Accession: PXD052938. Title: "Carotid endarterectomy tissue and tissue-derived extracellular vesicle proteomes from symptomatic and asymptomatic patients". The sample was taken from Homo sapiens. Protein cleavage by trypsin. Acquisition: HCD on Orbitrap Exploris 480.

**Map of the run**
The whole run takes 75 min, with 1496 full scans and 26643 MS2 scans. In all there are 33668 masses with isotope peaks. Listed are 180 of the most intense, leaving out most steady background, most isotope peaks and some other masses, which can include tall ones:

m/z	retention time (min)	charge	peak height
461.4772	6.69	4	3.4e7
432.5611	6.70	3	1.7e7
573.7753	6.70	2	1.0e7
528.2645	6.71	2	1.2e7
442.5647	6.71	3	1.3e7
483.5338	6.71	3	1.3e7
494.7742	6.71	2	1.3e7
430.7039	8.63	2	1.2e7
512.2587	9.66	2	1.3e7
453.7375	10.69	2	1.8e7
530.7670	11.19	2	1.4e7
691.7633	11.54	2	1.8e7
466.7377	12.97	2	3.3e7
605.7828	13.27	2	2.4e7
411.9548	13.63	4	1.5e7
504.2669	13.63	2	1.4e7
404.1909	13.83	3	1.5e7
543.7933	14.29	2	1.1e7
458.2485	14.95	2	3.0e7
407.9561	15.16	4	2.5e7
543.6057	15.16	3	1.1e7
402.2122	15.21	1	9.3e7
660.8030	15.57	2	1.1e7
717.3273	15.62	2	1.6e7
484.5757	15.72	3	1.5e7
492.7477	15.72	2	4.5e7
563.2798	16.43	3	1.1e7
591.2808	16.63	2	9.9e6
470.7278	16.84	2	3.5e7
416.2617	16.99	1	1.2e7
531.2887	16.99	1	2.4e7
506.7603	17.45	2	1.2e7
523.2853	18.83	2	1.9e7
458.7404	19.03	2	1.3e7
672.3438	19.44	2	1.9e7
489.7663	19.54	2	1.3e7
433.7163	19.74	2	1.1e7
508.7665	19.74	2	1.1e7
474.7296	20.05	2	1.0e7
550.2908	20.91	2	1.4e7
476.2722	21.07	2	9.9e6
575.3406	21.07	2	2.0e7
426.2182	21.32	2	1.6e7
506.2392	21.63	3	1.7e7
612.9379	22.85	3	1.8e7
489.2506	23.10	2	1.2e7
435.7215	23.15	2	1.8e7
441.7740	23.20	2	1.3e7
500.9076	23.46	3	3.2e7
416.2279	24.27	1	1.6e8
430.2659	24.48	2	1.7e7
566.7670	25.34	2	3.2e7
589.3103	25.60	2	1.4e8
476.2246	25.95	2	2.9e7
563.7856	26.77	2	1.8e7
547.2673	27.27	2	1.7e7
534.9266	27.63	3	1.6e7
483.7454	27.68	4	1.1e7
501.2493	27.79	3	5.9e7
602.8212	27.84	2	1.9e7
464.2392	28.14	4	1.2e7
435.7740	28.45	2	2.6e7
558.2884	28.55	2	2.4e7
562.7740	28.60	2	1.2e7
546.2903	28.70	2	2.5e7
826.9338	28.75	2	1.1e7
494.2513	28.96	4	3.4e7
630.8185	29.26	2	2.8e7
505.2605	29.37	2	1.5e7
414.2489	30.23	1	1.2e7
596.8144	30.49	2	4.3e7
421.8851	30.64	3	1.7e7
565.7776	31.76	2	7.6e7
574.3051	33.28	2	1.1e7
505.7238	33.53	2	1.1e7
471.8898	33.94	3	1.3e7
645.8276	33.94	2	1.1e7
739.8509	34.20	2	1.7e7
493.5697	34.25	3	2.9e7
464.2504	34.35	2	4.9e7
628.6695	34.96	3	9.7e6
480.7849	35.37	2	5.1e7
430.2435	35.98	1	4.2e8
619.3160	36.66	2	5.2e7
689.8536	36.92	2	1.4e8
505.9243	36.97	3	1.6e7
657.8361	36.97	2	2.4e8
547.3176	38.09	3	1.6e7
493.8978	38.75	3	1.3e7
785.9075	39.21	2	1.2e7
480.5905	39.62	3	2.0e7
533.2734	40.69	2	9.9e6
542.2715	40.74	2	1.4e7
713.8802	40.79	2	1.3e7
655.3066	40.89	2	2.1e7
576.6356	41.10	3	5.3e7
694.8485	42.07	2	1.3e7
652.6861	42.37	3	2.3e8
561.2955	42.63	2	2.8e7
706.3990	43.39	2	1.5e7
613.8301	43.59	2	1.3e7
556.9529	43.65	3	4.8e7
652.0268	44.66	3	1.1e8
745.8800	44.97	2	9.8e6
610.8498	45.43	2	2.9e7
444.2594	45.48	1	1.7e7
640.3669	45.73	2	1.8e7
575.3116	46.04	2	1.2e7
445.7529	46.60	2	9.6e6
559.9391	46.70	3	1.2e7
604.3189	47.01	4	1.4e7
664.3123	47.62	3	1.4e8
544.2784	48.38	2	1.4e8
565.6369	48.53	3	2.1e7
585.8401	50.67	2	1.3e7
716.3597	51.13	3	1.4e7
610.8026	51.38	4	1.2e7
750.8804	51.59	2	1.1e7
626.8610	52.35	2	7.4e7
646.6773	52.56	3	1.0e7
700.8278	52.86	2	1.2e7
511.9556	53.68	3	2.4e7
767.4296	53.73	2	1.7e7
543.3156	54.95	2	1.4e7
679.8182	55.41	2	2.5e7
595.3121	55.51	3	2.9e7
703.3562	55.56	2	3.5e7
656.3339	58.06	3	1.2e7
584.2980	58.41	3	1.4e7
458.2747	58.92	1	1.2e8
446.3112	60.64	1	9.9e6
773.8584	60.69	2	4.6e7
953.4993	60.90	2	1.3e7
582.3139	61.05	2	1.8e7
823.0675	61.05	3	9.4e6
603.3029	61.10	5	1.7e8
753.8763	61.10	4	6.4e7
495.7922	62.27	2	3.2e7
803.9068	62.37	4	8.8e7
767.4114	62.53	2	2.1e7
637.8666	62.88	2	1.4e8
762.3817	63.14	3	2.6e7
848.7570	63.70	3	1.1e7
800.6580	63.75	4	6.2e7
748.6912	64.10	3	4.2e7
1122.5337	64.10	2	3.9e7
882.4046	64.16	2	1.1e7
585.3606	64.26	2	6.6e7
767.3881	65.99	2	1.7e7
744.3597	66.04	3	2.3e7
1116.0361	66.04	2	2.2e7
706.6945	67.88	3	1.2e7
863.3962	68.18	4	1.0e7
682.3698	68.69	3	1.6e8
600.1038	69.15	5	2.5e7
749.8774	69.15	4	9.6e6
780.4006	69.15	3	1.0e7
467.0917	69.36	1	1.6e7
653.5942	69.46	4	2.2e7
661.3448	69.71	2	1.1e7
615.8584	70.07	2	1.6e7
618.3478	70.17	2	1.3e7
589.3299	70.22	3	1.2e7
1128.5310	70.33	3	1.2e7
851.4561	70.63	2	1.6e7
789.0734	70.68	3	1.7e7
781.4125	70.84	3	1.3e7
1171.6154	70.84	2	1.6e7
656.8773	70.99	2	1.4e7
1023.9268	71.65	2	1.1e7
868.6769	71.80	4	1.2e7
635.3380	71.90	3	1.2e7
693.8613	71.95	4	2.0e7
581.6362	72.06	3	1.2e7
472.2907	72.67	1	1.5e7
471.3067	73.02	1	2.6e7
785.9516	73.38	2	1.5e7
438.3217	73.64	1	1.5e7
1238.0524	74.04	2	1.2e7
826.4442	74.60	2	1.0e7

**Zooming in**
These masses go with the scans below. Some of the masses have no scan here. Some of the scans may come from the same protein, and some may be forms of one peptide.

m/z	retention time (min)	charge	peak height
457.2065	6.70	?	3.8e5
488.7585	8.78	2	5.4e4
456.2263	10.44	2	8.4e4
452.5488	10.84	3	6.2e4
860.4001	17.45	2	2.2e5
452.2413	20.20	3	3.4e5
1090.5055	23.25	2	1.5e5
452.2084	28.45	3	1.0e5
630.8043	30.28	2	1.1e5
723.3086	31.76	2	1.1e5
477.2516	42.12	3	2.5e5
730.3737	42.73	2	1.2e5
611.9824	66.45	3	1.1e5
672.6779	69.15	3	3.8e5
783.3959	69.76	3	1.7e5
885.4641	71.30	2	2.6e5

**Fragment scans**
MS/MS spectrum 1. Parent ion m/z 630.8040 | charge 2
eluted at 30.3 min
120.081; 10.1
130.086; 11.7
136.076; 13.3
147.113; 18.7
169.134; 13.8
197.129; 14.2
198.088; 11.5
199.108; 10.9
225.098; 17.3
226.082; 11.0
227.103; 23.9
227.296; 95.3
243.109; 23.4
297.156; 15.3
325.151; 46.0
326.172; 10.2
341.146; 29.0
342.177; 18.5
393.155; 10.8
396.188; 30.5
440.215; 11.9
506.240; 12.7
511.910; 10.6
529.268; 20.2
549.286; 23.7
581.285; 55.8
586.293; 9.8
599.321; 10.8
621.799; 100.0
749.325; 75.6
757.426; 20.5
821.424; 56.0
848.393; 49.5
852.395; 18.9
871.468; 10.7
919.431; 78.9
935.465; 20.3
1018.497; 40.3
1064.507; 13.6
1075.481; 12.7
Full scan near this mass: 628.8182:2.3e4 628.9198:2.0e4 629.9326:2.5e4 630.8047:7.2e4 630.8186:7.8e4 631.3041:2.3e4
Call: QNVAVN[Deamidated]ELC[Carbamidomethyl]GR - 0.50
Peak labels:
225.098  b2-H2O+
226.082  b2-NH3+
243.109  b2+
325.151  b3-NH3+
342.177  b3+
396.188  b4-NH3+
621.799  precursor-H2O++
749.325  y6+
848.393  y7+
919.431  y8+
1018.497  y9+

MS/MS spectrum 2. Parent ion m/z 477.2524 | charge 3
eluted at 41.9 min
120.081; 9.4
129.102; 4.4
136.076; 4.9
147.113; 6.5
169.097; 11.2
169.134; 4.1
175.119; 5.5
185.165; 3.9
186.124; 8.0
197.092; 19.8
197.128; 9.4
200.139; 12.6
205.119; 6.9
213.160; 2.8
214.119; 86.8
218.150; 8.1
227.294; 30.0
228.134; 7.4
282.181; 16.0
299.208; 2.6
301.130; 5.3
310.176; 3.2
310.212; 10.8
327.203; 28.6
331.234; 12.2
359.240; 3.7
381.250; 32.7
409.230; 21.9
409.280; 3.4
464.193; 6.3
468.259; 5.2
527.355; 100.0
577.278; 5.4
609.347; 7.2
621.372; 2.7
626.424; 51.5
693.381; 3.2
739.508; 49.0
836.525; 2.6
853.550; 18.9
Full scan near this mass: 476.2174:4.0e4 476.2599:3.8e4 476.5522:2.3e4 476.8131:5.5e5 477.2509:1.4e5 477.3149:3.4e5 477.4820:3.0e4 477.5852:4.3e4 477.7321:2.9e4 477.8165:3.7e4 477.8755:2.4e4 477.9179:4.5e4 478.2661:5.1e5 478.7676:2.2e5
Call: YHYLPFSLPHR - 0.60
Peak labels:
120.081  immonium F
136.076  immonium Y
175.119  y1+
205.119  y3++
301.130  b2+
409.230  y3+
464.193  b3+
577.278  b4+
609.347  y5+

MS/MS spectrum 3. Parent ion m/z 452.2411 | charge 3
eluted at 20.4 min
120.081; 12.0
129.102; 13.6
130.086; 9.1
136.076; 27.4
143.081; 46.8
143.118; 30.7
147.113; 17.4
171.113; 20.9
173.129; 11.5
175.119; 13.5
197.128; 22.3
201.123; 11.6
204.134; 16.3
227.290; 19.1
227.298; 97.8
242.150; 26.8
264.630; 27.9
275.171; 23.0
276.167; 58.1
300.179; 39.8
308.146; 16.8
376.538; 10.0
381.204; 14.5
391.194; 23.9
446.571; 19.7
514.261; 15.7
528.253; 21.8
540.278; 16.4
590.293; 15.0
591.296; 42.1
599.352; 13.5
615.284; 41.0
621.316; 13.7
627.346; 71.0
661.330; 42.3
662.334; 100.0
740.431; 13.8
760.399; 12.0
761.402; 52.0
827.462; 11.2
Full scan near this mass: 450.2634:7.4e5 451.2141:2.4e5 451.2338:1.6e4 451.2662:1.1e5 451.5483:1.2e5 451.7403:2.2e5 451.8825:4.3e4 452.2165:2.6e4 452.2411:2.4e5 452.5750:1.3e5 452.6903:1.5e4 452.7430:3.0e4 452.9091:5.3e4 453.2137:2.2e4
Call: IDREIISHDTR - 0.99
Peak labels:
175.119  y1+
201.123  a2+
264.630  y4++
276.167  y2+
308.146  y5++
391.194  y3+
514.261  b4+
528.253  y4+
540.278  b9++
599.352  a5+
615.284  y5+
621.316  y10++
627.346  b5+
740.431  b6+
827.462  b7+

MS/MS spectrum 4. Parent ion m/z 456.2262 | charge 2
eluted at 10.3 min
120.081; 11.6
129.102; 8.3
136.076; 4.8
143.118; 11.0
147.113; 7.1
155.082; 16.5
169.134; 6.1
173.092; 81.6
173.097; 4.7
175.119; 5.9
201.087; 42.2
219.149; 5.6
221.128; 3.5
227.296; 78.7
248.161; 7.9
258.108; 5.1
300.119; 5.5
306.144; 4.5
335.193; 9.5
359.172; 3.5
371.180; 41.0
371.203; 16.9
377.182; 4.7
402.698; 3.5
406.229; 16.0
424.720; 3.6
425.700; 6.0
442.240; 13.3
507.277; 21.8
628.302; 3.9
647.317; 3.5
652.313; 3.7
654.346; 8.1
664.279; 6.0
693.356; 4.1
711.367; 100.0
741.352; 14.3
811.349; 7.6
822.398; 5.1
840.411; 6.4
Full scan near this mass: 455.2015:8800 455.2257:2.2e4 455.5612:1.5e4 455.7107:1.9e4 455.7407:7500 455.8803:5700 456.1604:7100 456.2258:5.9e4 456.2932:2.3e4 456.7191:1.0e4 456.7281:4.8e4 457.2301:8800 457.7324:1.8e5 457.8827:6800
Call: AEGFTASTK - 0.99
Peak labels:
120.081  immonium F
129.102  y1-H2O+
147.113  y1+
173.092  a2+
201.087  b2+
248.161  y2+
258.108  b3+
306.144  internal GFT
335.193  y3+
377.182  internal GFTA
406.229  y4+
507.277  y5+
654.346  y6+
693.356  y7-H2O+
711.367  y7+
822.398  y8-H2O+
840.411  y8+

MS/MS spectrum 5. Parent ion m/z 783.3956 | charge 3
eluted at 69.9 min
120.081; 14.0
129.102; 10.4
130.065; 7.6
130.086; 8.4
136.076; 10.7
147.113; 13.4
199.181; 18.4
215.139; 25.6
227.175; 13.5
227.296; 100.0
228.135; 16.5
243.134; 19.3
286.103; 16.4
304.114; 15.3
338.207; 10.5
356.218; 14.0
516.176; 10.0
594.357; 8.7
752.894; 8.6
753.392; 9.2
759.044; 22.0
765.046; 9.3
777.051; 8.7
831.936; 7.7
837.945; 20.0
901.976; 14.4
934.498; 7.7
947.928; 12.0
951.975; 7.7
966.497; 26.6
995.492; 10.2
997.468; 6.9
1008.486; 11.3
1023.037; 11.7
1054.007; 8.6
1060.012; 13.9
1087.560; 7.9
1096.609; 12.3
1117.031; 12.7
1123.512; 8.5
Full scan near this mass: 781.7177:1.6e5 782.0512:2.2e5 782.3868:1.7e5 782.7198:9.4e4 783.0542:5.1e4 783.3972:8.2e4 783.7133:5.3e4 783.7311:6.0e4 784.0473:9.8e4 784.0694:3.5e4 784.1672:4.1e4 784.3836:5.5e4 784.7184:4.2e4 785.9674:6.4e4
Call: SSEIEQAVQSLDRNGVDLLM[Oxidation]K - 0.90
Peak labels:
129.102  y1-H2O+
130.086  y1-NH3+
147.113  y1+
286.103  b3-H2O+
304.114  b3+
752.894  y13++
753.392  y13++ 13C
837.945  y15++
901.976  y16++
934.498  y17-CH4SO++
966.497  y17++
1023.037  y18++
1087.560  y19++

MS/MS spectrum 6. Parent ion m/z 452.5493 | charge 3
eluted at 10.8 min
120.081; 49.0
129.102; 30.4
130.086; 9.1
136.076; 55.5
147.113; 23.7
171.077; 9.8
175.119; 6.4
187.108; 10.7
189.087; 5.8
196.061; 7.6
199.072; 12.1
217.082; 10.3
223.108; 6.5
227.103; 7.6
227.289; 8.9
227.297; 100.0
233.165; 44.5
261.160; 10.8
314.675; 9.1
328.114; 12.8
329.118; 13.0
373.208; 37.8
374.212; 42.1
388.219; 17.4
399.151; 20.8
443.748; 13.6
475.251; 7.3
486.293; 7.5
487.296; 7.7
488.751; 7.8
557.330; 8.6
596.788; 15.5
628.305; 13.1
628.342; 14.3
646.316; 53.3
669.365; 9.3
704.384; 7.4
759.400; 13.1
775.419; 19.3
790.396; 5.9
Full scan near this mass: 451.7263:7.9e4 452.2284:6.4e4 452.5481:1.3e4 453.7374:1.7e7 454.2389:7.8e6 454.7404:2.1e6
Call: YSESVK[Carboxymethyl]EAQEK - 0.75
Peak labels:
129.102  y1-H2O+
130.086  y1-NH3+
136.076  immonium Y
147.113  y1+
223.108  a2+
475.251  y4+
488.751  y8++
596.788  y10++
790.396  y6+

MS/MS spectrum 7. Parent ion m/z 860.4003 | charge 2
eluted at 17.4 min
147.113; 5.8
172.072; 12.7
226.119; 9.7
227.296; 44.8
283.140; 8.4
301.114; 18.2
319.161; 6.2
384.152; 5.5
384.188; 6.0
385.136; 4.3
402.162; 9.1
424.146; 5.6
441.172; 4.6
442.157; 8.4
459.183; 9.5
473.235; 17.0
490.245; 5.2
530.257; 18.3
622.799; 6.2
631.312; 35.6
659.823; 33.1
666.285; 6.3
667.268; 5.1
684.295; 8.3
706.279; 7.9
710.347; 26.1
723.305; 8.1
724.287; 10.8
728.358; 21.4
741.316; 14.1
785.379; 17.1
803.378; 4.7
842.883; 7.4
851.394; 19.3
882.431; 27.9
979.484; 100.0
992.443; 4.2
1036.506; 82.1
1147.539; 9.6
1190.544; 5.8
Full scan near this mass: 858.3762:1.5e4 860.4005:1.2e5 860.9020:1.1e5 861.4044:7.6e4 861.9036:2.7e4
Call: NGETGPQGPPGPTGPGGDK - 0.99
Peak labels:
147.113  y1+
172.072  b2+
226.119  internal PQ
283.140  internal GPQ
301.114  b3+
319.161  y3+
384.152  b4-H2O+
384.188  y9-H2O++
385.136  b4-NH3+
402.162  b4+
441.172  b5-H2O+
442.157  b5-NH3+
459.183  b5+
473.235  y5+
490.245  y11++
530.257  y6+
622.799  y14-NH3++
659.823  y15++
666.285  b7-H2O+
667.268  b7-NH3+
684.295  b7+
710.347  y16++
723.305  b8-H2O+
724.287  b8-NH3+
728.358  y8+
741.316  b8+
785.379  y9+
803.378  y18++
851.394  precursor-H2O++
882.431  y10+
979.484  y11+
992.443  b11+
1036.506  y12+
1147.539  y13-NH3+
1190.544  b13+

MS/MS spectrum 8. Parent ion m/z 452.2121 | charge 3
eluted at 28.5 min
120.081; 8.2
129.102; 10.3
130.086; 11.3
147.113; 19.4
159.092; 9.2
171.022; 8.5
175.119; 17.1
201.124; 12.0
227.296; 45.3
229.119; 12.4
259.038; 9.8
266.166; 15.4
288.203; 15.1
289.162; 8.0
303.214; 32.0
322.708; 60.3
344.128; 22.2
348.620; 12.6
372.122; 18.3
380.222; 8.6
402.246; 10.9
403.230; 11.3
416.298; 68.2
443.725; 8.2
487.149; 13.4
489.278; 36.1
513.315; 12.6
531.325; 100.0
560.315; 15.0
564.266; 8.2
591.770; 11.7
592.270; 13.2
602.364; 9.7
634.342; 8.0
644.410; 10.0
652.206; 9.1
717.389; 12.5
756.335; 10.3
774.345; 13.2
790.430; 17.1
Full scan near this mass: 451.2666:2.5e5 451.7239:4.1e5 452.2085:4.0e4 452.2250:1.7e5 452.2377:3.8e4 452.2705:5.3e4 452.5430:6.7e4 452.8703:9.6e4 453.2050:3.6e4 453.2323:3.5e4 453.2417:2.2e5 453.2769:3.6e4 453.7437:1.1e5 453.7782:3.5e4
Call: ATDAEADVASLNR, carrying a sodium ion in place of a proton (+21.982 Da) at an undetermined site - 0.40
Peak labels:
175.119  y1+
289.162  y2+
402.246  y3+
489.278  y4+
560.315  y5+
591.770  y11++
592.270  y11++ 13C

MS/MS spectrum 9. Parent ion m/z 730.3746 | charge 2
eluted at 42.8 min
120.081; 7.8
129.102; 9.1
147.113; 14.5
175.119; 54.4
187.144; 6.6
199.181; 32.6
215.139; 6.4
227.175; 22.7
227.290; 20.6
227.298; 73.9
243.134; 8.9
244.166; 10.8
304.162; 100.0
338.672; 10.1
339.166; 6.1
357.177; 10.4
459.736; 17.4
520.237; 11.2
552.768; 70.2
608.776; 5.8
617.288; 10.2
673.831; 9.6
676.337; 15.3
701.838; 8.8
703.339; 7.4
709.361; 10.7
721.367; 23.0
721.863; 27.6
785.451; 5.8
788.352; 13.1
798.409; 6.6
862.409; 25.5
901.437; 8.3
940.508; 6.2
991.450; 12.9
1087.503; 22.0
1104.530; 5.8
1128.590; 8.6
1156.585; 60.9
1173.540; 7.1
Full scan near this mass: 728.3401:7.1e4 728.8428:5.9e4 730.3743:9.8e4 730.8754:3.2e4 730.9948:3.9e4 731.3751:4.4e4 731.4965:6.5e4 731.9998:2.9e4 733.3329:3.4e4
Call: ILEGELERSEER - 0.99
Peak labels:
175.119  y1+
199.181  a2+
215.139  internal LE-CO
227.175  b2+
243.134  internal LE
304.162  y2+
459.736  y7++
520.237  y4+
552.768  y9++
608.776  y10-NH3++
617.288  y10++
673.831  y11++
676.337  y5+
721.367  precursor-H2O++
721.863  precursor-NH3++
788.352  y6-NH3+
901.437  y7-NH3+
940.508  b8+
1087.503  y9-NH3+
1104.530  y9+
1128.590  a10+
1156.585  b10+

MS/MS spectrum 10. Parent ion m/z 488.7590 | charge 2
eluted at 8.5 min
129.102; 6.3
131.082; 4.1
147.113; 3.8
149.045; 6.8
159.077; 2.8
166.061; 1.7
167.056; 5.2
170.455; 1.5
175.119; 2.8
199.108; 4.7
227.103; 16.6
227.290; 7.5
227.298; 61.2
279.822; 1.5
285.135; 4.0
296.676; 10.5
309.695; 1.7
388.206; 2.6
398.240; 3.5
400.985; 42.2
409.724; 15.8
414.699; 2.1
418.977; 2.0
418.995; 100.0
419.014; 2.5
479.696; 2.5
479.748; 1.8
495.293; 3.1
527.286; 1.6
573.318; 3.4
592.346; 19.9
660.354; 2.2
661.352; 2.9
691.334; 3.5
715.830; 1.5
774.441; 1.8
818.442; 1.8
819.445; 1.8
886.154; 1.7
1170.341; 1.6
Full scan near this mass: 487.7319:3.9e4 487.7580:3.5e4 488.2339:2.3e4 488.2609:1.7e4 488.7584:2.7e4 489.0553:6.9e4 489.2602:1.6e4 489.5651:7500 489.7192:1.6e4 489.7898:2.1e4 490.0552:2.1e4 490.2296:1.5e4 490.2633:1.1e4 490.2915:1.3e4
Call: SAPEPPPPGK - 0.99
Peak labels:
129.102  y1-H2O+
131.082  a2+
147.113  y1+
159.077  b2+
296.676  y6++
398.240  y4+
409.724  y8++
495.293  y5+
592.346  y6+
818.442  y8+
819.445  y8+ 13C

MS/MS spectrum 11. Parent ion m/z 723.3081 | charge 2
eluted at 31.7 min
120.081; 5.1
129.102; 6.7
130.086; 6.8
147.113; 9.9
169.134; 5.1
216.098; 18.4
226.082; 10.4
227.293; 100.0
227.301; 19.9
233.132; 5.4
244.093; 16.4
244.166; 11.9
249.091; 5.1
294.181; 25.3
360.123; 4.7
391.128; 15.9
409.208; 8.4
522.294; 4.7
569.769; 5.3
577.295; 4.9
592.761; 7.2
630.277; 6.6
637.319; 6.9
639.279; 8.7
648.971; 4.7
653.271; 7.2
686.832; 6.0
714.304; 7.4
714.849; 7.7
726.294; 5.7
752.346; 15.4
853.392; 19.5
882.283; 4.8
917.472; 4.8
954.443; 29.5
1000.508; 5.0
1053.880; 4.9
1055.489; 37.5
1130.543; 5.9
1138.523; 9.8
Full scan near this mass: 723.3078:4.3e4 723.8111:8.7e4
Call: NEM[Oxidation]TTTDDLDFK - 0.99
Peak labels:
120.081  immonium F
129.102  y1-H2O+
130.086  y1-NH3+
147.113  y1+
216.098  a2+
226.082  b2-H2O+
244.093  b2+
249.091  internal M[Oxidation]T
294.181  y2+
391.128  b3+
409.208  y3+
522.294  y4+
592.761  y10-H2O++
630.277  b6-CH4SO+
637.319  y5+
714.304  precursor-H2O++
752.346  y6+
853.392  y7+
954.443  y8+
1055.489  y9+
1138.523  y10-CH4SO+

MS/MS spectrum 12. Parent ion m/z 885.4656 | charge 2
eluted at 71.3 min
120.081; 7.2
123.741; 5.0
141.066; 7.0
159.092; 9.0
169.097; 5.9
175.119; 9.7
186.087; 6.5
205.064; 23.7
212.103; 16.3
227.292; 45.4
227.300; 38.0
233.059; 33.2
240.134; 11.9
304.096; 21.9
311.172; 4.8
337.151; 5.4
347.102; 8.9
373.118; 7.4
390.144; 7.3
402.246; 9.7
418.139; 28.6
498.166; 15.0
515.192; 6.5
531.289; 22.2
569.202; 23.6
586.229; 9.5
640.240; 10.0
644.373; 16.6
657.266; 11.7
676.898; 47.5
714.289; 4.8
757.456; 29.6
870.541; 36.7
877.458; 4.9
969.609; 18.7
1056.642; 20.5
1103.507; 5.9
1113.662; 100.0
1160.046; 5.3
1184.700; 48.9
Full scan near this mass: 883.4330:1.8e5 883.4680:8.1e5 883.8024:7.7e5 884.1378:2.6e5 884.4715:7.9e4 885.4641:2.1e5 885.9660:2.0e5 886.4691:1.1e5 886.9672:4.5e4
Call: none found

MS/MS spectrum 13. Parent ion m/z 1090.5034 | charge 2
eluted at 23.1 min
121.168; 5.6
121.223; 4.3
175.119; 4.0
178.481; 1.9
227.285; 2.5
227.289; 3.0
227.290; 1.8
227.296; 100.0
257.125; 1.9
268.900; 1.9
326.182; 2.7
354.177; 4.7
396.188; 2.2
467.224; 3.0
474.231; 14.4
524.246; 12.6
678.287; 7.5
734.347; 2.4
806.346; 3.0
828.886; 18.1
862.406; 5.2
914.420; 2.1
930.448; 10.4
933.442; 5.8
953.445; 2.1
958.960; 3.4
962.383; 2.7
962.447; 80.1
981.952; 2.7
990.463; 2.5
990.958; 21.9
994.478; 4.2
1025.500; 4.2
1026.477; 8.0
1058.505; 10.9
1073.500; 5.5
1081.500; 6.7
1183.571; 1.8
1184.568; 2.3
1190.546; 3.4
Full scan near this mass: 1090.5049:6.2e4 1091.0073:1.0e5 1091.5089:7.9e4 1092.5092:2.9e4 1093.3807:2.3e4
Call: GAAGPP[Oxidation]GPP[Oxidation]GAAGTP[Oxidation]GLQGM[Oxidation]P[Oxidation]GER - 0.70
Peak labels:
175.119  y1+
257.125  b4+
326.182  a5+
354.177  b5+
467.224  b6+
474.231  y4+
524.246  b7+
678.287  y6+
734.347  b9+
806.346  y7+
828.886  y17++
862.406  b11+
930.448  y20-CH4SO++
933.442  b12+
953.445  y20-H2O++
958.960  y21-CH4SO++
962.447  y20++
981.952  y21-H2O++
990.463  b13+
990.958  y21++
994.478  y22-CH4SO++
1025.500  y10-CH4SO+
1026.477  y22++
1058.505  precursor-CH4SO++
1073.500  b14-H2O+
1081.500  precursor-H2O++
1183.571  y12-CH4SO+
1184.568  y12-CH4SO+ 13C
1190.546  y11+

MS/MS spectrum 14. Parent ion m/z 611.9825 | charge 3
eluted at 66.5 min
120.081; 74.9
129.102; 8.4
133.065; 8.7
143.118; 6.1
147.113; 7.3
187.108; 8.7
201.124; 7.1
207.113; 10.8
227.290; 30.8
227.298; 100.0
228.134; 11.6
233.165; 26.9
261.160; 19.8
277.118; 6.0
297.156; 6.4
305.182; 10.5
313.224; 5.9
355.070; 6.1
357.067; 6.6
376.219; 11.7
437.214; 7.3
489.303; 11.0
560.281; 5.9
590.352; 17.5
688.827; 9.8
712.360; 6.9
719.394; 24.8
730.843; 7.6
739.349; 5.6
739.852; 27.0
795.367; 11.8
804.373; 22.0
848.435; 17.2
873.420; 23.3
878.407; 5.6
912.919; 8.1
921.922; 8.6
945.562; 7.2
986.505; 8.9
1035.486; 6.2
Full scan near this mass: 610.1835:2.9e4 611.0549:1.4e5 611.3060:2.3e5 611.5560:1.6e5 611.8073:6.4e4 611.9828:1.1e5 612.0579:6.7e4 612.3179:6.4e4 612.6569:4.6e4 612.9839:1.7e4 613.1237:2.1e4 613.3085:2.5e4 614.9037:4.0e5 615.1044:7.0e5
Call: LEK[Carboxymethyl]TIDDLEETLASAK - 0.65
Peak labels:
129.102  y1-H2O+
147.113  y1+
201.124  y2-NH3+
305.182  y3+
376.219  y4+
437.214  b7++
489.303  y5+
590.352  y6+
719.394  y7+
848.435  y8+
873.420  b7+
986.505  b8+

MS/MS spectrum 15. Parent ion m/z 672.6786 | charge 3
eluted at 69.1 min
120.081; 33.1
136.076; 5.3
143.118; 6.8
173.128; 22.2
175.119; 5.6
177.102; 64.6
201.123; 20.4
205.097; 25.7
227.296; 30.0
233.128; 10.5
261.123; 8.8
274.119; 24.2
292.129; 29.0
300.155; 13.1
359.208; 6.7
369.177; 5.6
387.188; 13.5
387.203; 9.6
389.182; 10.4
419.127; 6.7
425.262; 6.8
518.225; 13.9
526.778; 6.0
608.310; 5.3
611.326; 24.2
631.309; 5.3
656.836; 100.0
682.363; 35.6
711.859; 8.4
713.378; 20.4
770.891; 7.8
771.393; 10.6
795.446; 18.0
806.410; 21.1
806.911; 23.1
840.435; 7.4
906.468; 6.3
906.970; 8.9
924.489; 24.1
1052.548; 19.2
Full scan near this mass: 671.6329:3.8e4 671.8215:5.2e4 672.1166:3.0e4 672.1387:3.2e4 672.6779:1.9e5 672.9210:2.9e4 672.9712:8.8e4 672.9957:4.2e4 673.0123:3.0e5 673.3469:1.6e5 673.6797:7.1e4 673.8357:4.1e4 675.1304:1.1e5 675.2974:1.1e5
Call: GFSLADIPYQEIAGEHLR - 0.99
Peak labels:
120.081  immonium F
136.076  immonium Y
173.128  internal SL-CO
175.119  y1+
177.102  a2+
201.123  internal SL
205.097  b2+
233.128  internal PY-CO
261.123  internal PY
274.119  b3-H2O+
292.129  b3+
300.155  internal LAD
387.188  internal SLAD
387.203  b4-H2O+
389.182  internal PYQ
425.262  y3+
518.225  internal PYQE
526.778  y9++
608.310  y10++
611.326  y5+
631.309  internal PYQEI
656.836  y11++
682.363  y6+
713.378  y12++
770.891  y13++
771.393  y13++ 13C
795.446  y7+
806.410  y14++
806.911  y14++ 13C
906.468  y16++
906.970  y16++ 13C
924.489  y8+
1052.548  y9+

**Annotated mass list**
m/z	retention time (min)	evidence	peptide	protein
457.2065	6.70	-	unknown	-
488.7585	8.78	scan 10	SAPEPPPPGK	CPXM2
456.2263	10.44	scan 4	AEGFTASTK	CPXM2
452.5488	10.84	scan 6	YSESVK[Carboxymethyl]EAQEK (uncertain)	TPM2, if the peptide is right
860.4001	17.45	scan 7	NGETGPQGPPGPTGPGGDK	COL3A1
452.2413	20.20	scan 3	IDREIISHDTR	CYB5R3
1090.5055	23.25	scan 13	GAAGPP[Oxidation]GPP[Oxidation]GAAGTP[Oxidation]GLQGM[Oxidation]P[Oxidation]GER (uncertain)	COL3A1, if the peptide is right
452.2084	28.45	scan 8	ATDAEADVASLNR, carrying a sodium ion in place of a proton (+21.982 Da) at an undetermined site (only a guess)	TPM2 (or a close relative), if the peptide is right
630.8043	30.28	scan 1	QNVAVN[Deamidated]ELC[Carbamidomethyl]GR (only a guess)	ZYX, if the peptide is right
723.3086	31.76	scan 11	NEM[Oxidation]TTTDDLDFK	CPXM2
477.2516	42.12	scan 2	YHYLPFSLPHR (uncertain)	CLU, if the peptide is right
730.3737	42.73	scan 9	ILEGELERSEER	TPM2
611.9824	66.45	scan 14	LEK[Carboxymethyl]TIDDLEETLASAK (uncertain)	a variant or close relative of TPM2, if the peptide is right
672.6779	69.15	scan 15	GFSLADIPYQEIAGEHLR	GPC6
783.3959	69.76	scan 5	SSEIEQAVQSLDRNGVDLLM[Oxidation]K	ARPC5L
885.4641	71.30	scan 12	unknown	-

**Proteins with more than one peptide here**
- Scans 4, 10 and 11: 3 peptides of Inactive carboxypeptidase-like protein X2 (CPXM2, Q8N436). These scans cover residues 94-103, 306-317 and 693-701 of its 756 residues.